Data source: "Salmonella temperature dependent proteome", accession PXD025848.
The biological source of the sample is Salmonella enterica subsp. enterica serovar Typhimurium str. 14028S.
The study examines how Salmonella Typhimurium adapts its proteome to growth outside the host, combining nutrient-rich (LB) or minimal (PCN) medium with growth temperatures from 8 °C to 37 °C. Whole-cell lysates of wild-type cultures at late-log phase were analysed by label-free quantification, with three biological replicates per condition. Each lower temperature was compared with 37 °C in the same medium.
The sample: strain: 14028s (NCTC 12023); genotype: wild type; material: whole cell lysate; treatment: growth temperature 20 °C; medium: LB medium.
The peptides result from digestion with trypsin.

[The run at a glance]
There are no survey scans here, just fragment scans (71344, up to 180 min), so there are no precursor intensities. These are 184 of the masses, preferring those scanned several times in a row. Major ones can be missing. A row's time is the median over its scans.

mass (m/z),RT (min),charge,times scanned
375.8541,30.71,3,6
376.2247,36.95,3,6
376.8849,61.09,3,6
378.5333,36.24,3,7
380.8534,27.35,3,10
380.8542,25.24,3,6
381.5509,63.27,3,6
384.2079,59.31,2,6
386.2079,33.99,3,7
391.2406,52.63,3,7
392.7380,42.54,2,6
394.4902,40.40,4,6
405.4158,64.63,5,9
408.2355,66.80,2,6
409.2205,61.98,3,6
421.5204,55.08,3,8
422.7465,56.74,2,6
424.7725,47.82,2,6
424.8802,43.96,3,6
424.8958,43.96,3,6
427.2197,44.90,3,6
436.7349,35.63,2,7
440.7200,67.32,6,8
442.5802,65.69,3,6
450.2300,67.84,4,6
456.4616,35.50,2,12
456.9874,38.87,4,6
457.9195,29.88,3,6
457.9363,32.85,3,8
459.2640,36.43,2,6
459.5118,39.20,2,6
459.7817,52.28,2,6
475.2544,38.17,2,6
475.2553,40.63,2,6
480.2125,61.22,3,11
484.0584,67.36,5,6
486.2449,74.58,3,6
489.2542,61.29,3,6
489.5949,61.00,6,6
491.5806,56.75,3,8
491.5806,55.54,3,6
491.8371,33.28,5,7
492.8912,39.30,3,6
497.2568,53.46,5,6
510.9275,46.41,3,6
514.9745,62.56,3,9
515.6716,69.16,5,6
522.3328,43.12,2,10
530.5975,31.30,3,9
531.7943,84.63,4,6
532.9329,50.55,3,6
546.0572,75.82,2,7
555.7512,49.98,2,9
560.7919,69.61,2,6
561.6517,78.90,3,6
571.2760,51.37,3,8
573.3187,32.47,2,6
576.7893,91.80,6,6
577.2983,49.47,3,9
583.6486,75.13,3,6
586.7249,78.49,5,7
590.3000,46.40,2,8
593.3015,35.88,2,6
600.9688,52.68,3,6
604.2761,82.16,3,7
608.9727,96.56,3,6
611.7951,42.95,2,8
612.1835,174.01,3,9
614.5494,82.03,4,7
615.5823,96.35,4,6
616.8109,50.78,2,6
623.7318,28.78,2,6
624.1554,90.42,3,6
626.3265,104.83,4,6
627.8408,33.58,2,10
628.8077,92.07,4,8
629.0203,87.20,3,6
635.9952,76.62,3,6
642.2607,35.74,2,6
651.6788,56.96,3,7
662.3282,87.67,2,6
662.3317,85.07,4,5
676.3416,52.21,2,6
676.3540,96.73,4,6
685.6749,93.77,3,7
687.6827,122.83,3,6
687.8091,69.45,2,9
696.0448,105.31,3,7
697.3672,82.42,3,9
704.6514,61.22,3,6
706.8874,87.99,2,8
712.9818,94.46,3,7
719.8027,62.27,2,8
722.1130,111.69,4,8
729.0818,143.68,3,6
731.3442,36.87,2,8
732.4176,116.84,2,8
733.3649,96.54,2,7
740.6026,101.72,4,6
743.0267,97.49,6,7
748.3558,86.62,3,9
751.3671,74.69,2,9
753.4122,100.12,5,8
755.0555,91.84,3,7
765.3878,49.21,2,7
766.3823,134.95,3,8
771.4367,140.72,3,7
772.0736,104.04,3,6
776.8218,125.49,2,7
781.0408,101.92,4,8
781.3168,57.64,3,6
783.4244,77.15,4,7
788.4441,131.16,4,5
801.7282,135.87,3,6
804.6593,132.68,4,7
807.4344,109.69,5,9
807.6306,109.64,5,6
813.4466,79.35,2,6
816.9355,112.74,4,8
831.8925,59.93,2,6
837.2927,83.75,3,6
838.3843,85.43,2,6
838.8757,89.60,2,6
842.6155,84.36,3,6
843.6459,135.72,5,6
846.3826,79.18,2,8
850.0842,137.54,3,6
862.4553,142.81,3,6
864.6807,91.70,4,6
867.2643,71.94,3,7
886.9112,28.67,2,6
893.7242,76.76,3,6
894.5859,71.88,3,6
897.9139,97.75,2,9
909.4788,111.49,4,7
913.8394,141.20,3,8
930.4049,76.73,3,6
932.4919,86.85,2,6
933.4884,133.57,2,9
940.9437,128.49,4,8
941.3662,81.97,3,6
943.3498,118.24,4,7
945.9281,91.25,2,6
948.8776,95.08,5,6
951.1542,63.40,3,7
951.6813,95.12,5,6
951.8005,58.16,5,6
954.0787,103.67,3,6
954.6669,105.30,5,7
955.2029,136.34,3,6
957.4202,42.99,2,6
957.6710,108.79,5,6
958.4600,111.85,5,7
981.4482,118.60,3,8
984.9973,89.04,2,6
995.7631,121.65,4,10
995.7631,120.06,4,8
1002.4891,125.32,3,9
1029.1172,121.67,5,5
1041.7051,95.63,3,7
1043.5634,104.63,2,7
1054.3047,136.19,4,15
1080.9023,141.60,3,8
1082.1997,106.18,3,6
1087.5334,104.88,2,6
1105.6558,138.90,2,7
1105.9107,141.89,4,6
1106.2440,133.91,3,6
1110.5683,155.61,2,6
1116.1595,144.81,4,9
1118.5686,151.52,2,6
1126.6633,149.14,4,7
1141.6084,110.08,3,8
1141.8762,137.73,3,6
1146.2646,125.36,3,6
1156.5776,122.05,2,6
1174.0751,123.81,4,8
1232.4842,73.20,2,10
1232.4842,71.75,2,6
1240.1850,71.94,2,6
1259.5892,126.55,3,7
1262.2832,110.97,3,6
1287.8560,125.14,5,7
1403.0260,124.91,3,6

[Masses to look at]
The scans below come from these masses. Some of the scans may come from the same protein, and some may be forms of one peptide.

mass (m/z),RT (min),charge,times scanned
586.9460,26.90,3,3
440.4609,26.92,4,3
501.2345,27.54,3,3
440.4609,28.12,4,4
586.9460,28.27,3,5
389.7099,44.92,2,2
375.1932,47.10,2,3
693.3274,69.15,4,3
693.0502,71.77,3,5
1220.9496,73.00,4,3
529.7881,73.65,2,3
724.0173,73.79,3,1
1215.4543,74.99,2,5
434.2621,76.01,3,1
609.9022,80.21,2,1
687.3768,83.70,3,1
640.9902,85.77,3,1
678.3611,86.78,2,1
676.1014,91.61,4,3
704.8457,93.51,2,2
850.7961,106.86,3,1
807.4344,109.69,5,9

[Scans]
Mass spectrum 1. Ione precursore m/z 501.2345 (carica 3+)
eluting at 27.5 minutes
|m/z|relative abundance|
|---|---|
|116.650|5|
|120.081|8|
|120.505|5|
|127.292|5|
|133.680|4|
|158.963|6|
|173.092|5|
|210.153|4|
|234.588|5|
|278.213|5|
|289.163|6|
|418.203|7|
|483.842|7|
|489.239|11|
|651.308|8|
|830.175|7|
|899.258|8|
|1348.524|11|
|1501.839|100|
Matched peaks: y2 = 289.163 | y3 = 418.203 | y4 = 489.239 | y12++ = 651.308 | a2 = 173.092 | immonium F = 120.081
Proposed sequence: AEHRGGSGNFAENR
Assignment confidence: 0.90

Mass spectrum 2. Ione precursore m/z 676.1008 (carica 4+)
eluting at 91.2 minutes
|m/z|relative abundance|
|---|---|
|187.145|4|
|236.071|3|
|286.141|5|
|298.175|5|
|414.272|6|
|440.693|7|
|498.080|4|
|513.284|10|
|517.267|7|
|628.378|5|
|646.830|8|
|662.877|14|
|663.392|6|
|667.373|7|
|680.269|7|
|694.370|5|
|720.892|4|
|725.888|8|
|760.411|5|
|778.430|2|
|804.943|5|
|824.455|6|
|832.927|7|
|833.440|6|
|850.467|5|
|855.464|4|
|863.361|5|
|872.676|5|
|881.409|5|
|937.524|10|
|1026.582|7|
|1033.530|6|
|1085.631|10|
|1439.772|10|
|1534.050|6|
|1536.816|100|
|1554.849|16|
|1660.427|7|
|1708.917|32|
Matched peaks: none
Proposed sequence: unassigned

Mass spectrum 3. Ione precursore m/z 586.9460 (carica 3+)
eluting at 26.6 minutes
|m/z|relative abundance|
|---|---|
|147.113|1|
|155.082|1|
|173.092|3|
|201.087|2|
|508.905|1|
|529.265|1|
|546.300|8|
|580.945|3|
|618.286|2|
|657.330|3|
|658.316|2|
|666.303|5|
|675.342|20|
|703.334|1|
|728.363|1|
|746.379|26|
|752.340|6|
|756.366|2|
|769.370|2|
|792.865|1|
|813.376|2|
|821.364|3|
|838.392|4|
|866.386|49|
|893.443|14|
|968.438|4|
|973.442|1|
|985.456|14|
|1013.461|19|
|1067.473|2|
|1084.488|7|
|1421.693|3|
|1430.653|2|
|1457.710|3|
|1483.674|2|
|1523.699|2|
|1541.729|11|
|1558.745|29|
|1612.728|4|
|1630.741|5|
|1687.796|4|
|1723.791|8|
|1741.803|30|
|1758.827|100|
Compared with scan 1, the neutral mass is about 257.13 Da heavier. Shifted by that mass: that scan's y2 to 546.300 (y4 here), y3 to 675.342 (y5 here), y4 to 746.379 (y6 here).
Matched peaks: y1 = 147.113 | y4 = 546.300 | y5 = 675.342 | y6 = 746.379 | y7 = 893.443 | y13 = 1421.693 | y14 = 1558.745 | y15 = 1687.796 | b2 = 201.087 | b8 = 752.340 | b9 = 866.386 | b10 = 1013.461 | b11 = 1084.488 | b14 = 1483.674 | b15 = 1612.728 | y4-NH3 = 529.265 | y5-H2O = 657.330 | y5-NH3 = 658.316 | y6-H2O = 728.363 | y14-NH3 = 1541.729 | b11-NH3 = 1067.473 | a2 = 173.092 | a9 = 838.392 | a10 = 985.456 | parent-H2O+++ = 580.945 | parent = 1758.827
Proposed sequence: AEHRGGSGNFAENREK
Assignment confidence: 0.99

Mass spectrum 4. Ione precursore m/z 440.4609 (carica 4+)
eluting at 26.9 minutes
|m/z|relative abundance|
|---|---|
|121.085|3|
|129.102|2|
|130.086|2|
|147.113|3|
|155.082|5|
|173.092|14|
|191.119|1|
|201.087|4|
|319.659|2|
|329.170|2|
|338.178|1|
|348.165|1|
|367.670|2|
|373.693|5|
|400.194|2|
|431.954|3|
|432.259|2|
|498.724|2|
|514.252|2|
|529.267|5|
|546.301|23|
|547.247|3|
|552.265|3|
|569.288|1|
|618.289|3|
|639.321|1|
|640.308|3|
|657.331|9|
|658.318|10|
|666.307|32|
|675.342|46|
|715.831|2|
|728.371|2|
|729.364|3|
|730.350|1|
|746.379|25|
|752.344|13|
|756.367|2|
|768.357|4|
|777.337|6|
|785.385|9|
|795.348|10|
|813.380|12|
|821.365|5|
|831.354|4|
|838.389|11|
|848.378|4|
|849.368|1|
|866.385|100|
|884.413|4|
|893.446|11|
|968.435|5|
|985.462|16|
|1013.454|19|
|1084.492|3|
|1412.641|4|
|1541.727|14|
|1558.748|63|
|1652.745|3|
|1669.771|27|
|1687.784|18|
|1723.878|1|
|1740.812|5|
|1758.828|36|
The same neutral mass as scan 3, at another charge and at about the same time. Recurring here: scan 3's b11, y1, y4, y5, y6, y7, y14 and y15.
Matched peaks: y1 = 147.113 | y3 = 432.259 | y4 = 546.301 | y5 = 675.342 | y5++ = 338.178 | y6 = 746.379 | y6++ = 373.693 | y7 = 893.446 | y14 = 1558.748 | y15 = 1687.784 | b2 = 201.087 | b7++ = 348.165 | b8 = 752.344 | b9 = 866.385 | b10 = 1013.454 | b11 = 1084.492 | y1-H2O = 129.102 | y1-NH3 = 130.086 | y5-H2O = 657.331 | y5-NH3 = 658.318 | y5-H2O++ = 329.170 | y6-H2O = 728.371 | y14-NH3 = 1541.727 | y15-H2O = 1669.771 | b8-H2O++ = 367.670 | b9-H2O = 848.378 | b9-NH3 = 849.368 | b10-NH3++ = 498.724 | a2 = 173.092 | a9 = 838.389 | a10 = 985.462 | parent = 1758.828 | ENR internal = 400.194
Proposed sequence: AEHRGGSGNFAENREK
Assignment confidence: 0.99

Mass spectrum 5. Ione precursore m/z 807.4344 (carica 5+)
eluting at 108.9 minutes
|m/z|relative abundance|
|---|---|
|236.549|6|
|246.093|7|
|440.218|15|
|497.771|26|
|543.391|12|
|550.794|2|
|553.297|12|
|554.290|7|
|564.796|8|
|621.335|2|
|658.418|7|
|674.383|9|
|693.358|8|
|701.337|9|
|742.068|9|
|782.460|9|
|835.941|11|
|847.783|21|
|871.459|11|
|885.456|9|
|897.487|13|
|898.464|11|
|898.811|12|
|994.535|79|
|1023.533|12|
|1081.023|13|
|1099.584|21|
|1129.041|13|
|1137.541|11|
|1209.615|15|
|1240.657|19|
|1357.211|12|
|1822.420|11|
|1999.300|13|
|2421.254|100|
Matched peaks: y8 = 782.460 | y9 = 897.487 | y10 = 994.535 | y10++ = 497.771 | y12 = 1209.615 | b10 = 1240.657
Proposed sequence: WQTHLINPHIILSKEPQGFIADATINTPN(+0.98)GHLVASAK
Assignment confidence: 0.55
Also possible: something unlisted (prob. 0.45)

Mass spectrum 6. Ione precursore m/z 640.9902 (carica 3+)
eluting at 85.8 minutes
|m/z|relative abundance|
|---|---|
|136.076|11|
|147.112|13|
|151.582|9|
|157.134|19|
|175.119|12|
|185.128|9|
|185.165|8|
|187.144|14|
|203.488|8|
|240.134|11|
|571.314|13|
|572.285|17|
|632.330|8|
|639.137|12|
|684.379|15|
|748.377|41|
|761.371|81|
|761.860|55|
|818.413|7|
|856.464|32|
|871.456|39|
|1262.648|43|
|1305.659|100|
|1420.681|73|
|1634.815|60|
Matched peaks: none
Proposed sequence: unknown

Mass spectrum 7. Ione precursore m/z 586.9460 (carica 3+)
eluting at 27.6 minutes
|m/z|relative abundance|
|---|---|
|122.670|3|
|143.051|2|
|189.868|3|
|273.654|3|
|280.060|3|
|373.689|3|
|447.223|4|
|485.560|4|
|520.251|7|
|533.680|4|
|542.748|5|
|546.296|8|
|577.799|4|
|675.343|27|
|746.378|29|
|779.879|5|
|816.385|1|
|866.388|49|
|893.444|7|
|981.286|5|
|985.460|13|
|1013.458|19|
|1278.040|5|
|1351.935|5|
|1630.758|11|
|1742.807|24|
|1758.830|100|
Same precursor as scan 3. Shared peaks include scan 3's b9, b10, y4, y5, y6 and y7.
Matched peaks: y4 = 546.296 | y4++ = 273.654 | y5 = 675.343 | y6 = 746.378 | y6++ = 373.689 | y7 = 893.444 | y7++ = 447.223 | y14++ = 779.879 | y14+++ = 520.251 | b9 = 866.388 | b10 = 1013.458 | b11++ = 542.748 | a10 = 985.460 | parent = 1758.830
Proposed sequence: AEHRGGSGNFAENREK
Assignment confidence: 0.90

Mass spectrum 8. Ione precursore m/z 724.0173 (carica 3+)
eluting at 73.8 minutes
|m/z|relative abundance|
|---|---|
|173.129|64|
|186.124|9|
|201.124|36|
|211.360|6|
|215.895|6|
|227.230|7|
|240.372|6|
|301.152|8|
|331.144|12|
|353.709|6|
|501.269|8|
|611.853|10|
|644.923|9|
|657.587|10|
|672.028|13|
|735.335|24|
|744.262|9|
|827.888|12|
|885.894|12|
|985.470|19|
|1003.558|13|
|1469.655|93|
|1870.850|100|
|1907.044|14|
Matched peaks: y13 = 1469.655 | y13++ = 735.335 | y15++ = 827.888 | y17 = 1870.850 | y18++ = 985.470 | b2 = 201.124 | a2 = 173.129 | GK internal = 186.124 | DGK internal = 301.152
Proposed sequence: SIVTDGKPQTDNDTGMISYK
Assignment confidence: 0.60
Also possible: something unlisted (prob. 0.40)

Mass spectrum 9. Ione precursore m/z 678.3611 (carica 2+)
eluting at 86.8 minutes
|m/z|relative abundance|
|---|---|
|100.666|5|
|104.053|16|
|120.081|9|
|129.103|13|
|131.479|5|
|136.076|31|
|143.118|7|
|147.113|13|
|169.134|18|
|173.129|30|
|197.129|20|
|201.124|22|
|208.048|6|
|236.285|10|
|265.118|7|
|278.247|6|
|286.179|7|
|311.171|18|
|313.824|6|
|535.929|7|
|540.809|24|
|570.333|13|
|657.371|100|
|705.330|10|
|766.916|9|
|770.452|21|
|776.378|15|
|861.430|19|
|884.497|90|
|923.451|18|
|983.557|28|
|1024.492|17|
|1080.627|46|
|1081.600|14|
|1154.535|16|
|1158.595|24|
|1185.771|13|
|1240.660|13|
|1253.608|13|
Matched peaks: y3 = 286.179 | y6 = 570.333 | y7 = 657.371 | y8 = 770.452 | y9 = 884.497 | y10 = 983.557 | y11 = 1080.627 | y11++ = 540.809 | PV-CO internal = 169.134 | IS-CO internal = 173.129 | PV internal = 197.129 | IS internal = 201.124 | PVN internal = 311.171 | immonium M = 104.053
Proposed sequence: SGMPVNISAGRPGL
Assignment confidence: 0.99

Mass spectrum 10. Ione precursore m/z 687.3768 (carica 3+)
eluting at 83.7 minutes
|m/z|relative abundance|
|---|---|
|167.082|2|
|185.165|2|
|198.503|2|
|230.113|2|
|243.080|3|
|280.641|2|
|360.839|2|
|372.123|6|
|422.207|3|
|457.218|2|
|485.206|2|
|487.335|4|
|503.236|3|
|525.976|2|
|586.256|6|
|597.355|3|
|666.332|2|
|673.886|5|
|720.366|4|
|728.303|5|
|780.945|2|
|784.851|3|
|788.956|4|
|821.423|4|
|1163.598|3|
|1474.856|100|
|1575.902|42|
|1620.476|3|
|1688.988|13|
Matched peaks: y4 = 487.335 | y10++ = 597.355 | y13 = 1474.856 | y14 = 1575.902 | y15 = 1688.988 | b2 = 243.080 | b3 = 372.123 | b4 = 485.206 | b5 = 586.256
Proposed sequence: (-17.03)-QMEITPAIRQHVADRLAK
Assignment confidence: 0.90

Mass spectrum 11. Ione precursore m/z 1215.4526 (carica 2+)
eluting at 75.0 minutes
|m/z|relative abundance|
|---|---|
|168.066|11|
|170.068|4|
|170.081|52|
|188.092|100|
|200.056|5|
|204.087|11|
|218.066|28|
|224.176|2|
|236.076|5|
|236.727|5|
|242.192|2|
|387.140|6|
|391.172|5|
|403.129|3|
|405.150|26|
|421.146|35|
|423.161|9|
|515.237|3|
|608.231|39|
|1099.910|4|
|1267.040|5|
Matched peaks: none
Proposed sequence: no peptide assigned

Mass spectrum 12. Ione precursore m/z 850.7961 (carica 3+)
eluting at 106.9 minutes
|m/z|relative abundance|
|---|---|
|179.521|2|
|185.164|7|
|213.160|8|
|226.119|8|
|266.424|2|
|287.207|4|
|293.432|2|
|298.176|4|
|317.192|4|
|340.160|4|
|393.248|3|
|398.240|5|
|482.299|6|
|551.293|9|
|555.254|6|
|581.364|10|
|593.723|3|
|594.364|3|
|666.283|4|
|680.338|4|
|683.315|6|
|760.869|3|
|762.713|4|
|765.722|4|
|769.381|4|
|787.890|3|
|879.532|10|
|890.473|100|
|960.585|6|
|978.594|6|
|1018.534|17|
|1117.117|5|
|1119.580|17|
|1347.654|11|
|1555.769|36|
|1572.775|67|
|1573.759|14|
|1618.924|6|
Matched peaks: y3 = 317.192 | y5 = 551.293 | y6 = 680.338 | y8 = 890.473 | y9 = 1018.534 | y10 = 1119.580 | y12 = 1347.654 | y14 = 1572.775 | b2 = 213.160 | b4 = 398.240 | b6 = 594.364 | b9 = 879.532 | b10 = 978.594 | y14-NH3 = 1555.769 | b10-H2O = 960.585 | a2 = 185.164 | QP internal = 226.119 | PVT internal = 298.176 | PQN internal = 340.160 | PVTIA internal = 482.299 | PQNNT internal = 555.254 | PVTIAV internal = 581.364 | PQNNTQ internal = 683.315
Proposed sequence: LVGQPVTIAVPQNNTQPLESFAAR
Assignment confidence: 0.99

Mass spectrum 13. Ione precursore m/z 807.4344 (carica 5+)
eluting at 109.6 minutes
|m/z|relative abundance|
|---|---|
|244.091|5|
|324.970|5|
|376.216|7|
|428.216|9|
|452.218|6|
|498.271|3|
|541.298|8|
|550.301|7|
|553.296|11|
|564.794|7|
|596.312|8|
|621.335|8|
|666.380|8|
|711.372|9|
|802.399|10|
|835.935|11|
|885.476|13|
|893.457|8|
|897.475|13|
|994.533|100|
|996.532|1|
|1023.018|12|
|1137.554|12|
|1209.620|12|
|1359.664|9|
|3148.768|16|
Matched peaks: y4 = 376.216 | y9 = 897.475 | y10 = 994.533 | y12 = 1209.620 | b7 = 893.457 | y12-H2O++ = 596.312
Proposed sequence: WQTHLINPHIILSKEPQGFIADATINTPN(+0.98)GHLVASAK
Assignment confidence: 0.55
Also possible: something unlisted (prob. 0.45)

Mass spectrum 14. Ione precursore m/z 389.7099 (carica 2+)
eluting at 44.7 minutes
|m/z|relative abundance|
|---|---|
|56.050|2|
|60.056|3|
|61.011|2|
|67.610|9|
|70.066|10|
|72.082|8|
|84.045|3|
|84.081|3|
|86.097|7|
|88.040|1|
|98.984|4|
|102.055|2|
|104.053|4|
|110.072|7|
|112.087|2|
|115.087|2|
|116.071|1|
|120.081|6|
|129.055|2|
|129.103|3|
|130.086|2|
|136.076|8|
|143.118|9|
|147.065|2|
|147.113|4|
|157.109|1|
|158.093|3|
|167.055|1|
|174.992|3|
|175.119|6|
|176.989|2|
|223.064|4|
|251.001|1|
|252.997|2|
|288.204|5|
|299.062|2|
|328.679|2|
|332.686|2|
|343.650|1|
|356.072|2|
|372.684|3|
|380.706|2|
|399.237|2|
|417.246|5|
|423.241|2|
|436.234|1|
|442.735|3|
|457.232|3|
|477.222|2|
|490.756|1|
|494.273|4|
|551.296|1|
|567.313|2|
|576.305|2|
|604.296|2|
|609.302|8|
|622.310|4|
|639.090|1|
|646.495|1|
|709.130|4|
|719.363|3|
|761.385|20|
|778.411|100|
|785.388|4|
Matched peaks: none
Proposed sequence: no reliable match

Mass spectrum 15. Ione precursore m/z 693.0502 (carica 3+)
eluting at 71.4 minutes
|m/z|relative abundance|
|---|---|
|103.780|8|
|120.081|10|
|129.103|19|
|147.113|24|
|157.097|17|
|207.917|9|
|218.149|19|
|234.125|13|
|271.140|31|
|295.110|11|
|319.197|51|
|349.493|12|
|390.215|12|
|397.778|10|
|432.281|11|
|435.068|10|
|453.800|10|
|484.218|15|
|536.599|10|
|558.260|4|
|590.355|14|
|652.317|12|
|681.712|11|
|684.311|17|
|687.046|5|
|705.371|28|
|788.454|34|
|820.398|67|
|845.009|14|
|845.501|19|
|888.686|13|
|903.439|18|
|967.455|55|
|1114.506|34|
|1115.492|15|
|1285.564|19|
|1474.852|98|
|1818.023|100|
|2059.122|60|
Matched peaks: y1 = 147.113 | y2 = 218.149 | y13 = 1474.852 | y14++ = 788.454 | y15++ = 845.009 | y16 = 1818.023 | y1-H2O = 129.103 | b4-H2O = 484.218 | parent-H2O+++ = 687.046
Proposed sequence: QMEITPAIRQHVADRLAK
Assignment confidence: 0.90
Probable second peptide in the scan: VGNFM(+15.99)DDSAITAK [z=2] - b2 = 157.097 | b3 = 271.140 | y3 = 319.197 | y4 = 432.281 | y7 = 705.371 | y8 = 820.398 | y10 = 1114.506 | y12 = 1285.564

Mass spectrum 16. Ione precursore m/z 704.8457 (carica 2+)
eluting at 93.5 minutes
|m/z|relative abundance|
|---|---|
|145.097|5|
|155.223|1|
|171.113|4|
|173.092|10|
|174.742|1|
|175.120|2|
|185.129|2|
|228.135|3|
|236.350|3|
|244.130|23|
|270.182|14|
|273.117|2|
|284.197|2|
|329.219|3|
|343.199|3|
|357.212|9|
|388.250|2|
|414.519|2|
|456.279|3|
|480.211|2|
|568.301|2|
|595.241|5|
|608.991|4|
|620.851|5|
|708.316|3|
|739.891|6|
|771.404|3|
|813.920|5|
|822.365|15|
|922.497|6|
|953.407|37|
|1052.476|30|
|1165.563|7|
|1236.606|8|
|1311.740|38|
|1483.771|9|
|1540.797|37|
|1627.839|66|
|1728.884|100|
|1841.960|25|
Matched peaks: y4 = 480.211 | y5 = 595.241 | y6 = 708.316 | y7 = 822.365 | y8 = 953.407 | y9 = 1052.476 | y10 = 1165.563 | y11 = 1236.606 | b2 = 173.092 | b3 = 244.130 | b4 = 357.212 | b5 = 456.279 | a2 = 145.097 | a4 = 329.219 | ALV internal = 284.197
Proposed sequence: TAALVMNIDDMSK
Assignment confidence: 0.99
Probable second peptide in the scan: IGVLTSGGDAPGMNAAIRGVVR [z=3] - b2 = 171.113 | y1 = 175.120 | b3 = 270.182 | y15 = 1483.771 | y16 = 1540.797 | y17 = 1627.839 | y18 = 1728.884 | y19 = 1841.960

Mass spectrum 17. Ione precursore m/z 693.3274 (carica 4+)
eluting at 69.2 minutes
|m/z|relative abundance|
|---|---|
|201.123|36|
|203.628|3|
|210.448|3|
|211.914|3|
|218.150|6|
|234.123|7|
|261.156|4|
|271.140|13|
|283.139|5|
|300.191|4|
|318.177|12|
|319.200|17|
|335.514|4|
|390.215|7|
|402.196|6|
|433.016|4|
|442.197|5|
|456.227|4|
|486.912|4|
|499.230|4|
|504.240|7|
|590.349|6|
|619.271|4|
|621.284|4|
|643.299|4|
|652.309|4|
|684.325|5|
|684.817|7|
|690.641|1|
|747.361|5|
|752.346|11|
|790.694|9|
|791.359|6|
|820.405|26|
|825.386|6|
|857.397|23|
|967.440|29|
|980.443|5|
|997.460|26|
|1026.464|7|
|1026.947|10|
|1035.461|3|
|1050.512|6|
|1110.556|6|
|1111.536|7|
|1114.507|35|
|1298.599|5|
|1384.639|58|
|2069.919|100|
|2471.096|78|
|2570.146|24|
Matched peaks: y2 = 261.156 | y3 = 318.177 | y5 = 504.240 | y6 = 619.271 | y7 = 747.361 | y9 = 997.460 | y9++ = 499.230 | y10 = 1110.556 | y11++ = 621.284 | y12 = 1298.599 | y19 = 2069.919 | y19++ = 1035.461 | y19+++ = 690.641 | y21+++ = 752.346 | y22+++ = 790.694 | y23 = 2471.096 | y24 = 2570.146 | y24+++ = 857.397 | y24++++ = 643.299 | b2 = 201.123 | b3 = 300.191 | y9-NH3 = 980.443 | y19-H2O++ = 1026.464 | y19-NH3++ = 1026.947 | TDGK internal = 402.196
Proposed sequence: SIVTDGKPQTDNDTGMISYKDAN(+0.98)GNK
Assignment confidence: 0.95

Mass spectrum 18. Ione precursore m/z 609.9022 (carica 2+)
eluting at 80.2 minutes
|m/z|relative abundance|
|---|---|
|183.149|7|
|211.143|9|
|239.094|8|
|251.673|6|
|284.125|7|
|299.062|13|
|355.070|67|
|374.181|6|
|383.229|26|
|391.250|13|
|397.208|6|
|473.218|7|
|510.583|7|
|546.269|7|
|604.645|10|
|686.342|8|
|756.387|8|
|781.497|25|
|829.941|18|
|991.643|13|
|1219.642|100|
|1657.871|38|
Matched peaks: y7 = 781.497 | y7++ = 391.250 | y9 = 991.643 | b2-NH3 = 211.143
Proposed sequence: KVPLPVTPVLR
Assignment confidence: 0.60
Also possible: something unlisted (prob. 0.40)

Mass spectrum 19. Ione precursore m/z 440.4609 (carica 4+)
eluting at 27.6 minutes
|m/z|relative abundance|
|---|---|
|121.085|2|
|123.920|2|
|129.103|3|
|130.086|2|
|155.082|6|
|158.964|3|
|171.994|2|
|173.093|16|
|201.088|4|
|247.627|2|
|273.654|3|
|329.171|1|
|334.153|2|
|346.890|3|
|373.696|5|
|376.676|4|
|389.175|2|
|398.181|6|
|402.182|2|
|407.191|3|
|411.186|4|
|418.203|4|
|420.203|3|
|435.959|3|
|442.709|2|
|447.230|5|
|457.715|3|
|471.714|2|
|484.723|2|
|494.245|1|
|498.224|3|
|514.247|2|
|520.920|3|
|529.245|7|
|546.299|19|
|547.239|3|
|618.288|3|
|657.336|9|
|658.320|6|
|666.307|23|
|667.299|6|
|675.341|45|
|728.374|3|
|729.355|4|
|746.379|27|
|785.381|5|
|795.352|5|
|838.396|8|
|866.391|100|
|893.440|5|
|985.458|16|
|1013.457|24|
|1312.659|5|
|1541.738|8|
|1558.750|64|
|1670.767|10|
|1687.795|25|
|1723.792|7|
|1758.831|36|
Same precursor as scan 4. Shared peaks include scan 4's b10, y4, y5, y6, y6++, y7, y14 and y15.
Matched peaks: y4 = 546.299 | y4++ = 273.654 | y5 = 675.341 | y6 = 746.379 | y6++ = 373.696 | y7 = 893.440 | y7++ = 447.230 | y14 = 1558.750 | y15 = 1687.795 | b2 = 201.088 | b4 = 494.245 | b4++ = 247.627 | b8++ = 376.676 | b9 = 866.391 | b10 = 1013.457 | y1-H2O = 129.103 | y1-NH3 = 130.086 | y5-H2O = 657.336 | y5-NH3 = 658.320 | y5-H2O++ = 329.171 | y6-H2O = 728.374 | y6-NH3 = 729.355 | y14-NH3 = 1541.738 | y15-NH3 = 1670.767 | b10-H2O++ = 498.224 | a2 = 173.093 | a9 = 838.396 | a10 = 985.458 | parent-H2O++++ = 435.959 | parent = 1758.831
Proposed sequence: AEHRGGSGNFAENREK
Assignment confidence: 0.99

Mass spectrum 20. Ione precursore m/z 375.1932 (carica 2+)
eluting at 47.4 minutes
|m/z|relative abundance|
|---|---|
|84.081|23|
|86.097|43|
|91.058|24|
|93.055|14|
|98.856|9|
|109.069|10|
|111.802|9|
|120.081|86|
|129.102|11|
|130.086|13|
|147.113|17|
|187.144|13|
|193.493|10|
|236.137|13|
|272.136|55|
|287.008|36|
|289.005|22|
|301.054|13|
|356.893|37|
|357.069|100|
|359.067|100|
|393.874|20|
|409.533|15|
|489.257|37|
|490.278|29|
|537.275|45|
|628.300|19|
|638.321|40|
Matched peaks: none
Proposed sequence: unknown

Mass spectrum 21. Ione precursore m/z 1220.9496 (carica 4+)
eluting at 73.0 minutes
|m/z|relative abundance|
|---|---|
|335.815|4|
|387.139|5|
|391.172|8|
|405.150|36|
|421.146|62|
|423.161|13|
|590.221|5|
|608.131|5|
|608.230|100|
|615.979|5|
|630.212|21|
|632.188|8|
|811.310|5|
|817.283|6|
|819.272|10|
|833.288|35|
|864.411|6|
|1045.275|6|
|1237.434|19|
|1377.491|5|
Matched peaks: none
Proposed sequence: unknown

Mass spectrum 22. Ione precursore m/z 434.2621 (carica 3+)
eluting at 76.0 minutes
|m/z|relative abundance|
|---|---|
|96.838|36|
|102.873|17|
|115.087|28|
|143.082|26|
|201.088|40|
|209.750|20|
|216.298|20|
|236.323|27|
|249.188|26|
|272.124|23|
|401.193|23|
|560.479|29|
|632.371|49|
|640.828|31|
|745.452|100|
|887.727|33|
Matched peaks: y5 = 632.371 | y6 = 745.452 | b2 = 143.082 | b3 = 272.124 | a2 = 115.087 | AE internal = 201.088
Proposed sequence: AAEAVIIDTIRK with an M+1 precursor
Assignment confidence: 0.80
Also possible: something unlisted (prob. 0.20)

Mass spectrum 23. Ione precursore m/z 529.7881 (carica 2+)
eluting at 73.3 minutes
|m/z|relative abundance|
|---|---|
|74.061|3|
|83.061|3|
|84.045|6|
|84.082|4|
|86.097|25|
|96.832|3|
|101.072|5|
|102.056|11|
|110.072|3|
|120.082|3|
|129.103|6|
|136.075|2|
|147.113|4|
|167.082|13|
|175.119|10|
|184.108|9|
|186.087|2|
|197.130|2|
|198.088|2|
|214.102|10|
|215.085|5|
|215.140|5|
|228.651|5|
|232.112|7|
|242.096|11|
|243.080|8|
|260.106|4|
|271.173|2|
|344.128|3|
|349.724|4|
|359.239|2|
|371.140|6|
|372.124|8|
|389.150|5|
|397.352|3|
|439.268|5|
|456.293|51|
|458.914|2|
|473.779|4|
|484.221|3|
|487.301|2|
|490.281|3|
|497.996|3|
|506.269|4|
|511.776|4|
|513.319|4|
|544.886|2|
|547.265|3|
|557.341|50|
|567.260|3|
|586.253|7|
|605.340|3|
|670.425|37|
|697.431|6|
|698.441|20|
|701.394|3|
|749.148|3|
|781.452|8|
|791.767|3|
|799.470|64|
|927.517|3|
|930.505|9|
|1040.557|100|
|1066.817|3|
Matched peaks: y1 = 175.119 | y3 = 359.239 | y4 = 456.293 | y4++ = 228.651 | y5 = 557.341 | y6 = 670.425 | y7 = 799.470 | y8 = 930.505 | b2 = 260.106 | b3 = 389.150 | y2-NH3 = 271.173 | y4-NH3 = 439.268 | y7-H2O = 781.452 | b2-H2O = 242.096 | b2-NH3 = 243.080 | b3-H2O = 371.140 | b3-NH3 = 372.124 | b4-H2O = 484.221 | b5-NH3 = 586.253 | a1 = 101.072 | a2 = 232.112 | IT-H2O internal = 197.130 | IT internal = 215.140 | immonium T = 74.061 | immonium E-H2O = 84.045 | immonium L/I = 86.097 | immonium E = 102.056
Proposed sequence: QMEITPAIR
Assignment confidence: 0.99

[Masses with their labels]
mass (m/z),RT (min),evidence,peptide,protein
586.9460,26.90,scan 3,AEHRGGSGNFAENREK,yciG
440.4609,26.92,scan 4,AEHRGGSGNFAENREK,yciG
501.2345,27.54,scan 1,AEHRGGSGNFAENR,yciG
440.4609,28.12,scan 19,AEHRGGSGNFAENREK,yciG
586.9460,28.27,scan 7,AEHRGGSGNFAENREK,yciG
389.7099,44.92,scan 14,unknown,-
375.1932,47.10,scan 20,unknown,-
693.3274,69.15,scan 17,SIVTDGKPQTDNDTGMISYKDAN(+0.98)GNK,ygdI
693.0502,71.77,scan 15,QMEITPAIRQHVADRLAK,yfiA
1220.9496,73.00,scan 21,unknown,-
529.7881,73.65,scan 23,QMEITPAIR,yfiA
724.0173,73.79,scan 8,SIVTDGKPQTDNDTGMISYK (uncertain),"ygdI, if the peptide is right"
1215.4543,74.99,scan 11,unknown,-
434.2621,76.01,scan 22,AAEAVIIDTIRK with an M+1 precursor (uncertain),"suhB, if the peptide is right"
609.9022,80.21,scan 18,KVPLPVTPVLR (uncertain),"erfK, if the peptide is right"
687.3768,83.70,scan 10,(-17.03)-QMEITPAIRQHVADRLAK,yfiA
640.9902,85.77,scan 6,unknown,-
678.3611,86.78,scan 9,SGMPVNISAGRPGL,erfK
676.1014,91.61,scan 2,unknown,-
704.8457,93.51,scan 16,TAALVMNIDDMSK,lpxD
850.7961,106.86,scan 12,LVGQPVTIAVPQNNTQPLESFAAR,erfK
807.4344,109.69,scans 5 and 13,WQTHLINPHIILSKEPQGFIADATINTPN(+0.98)GHLVASAK (uncertain),"yfiA, if the peptide is right"

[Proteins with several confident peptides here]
- Scans 1, 3, 4, 7 and 19: 2 peptides of Cytoplasmic protein (yciG, A0A0F6B220). These scans cover residues 2-17 of its 60 residues.
- Scans 9 and 12: 2 peptides of Probable L,D-transpeptidase ErfK/SrfK (erfK, P40680). These scans cover residues 33-56 and 296-309 of its 309 residues. Scan 18 may belong here too.
- Scans 10, 15 and 23: 2 peptides of Translation inhibitor protein RaiA (yfiA, A0A0F6B596). These scans cover residues 9-26 of its 112 residues. Scans 5 and 13 may belong here too.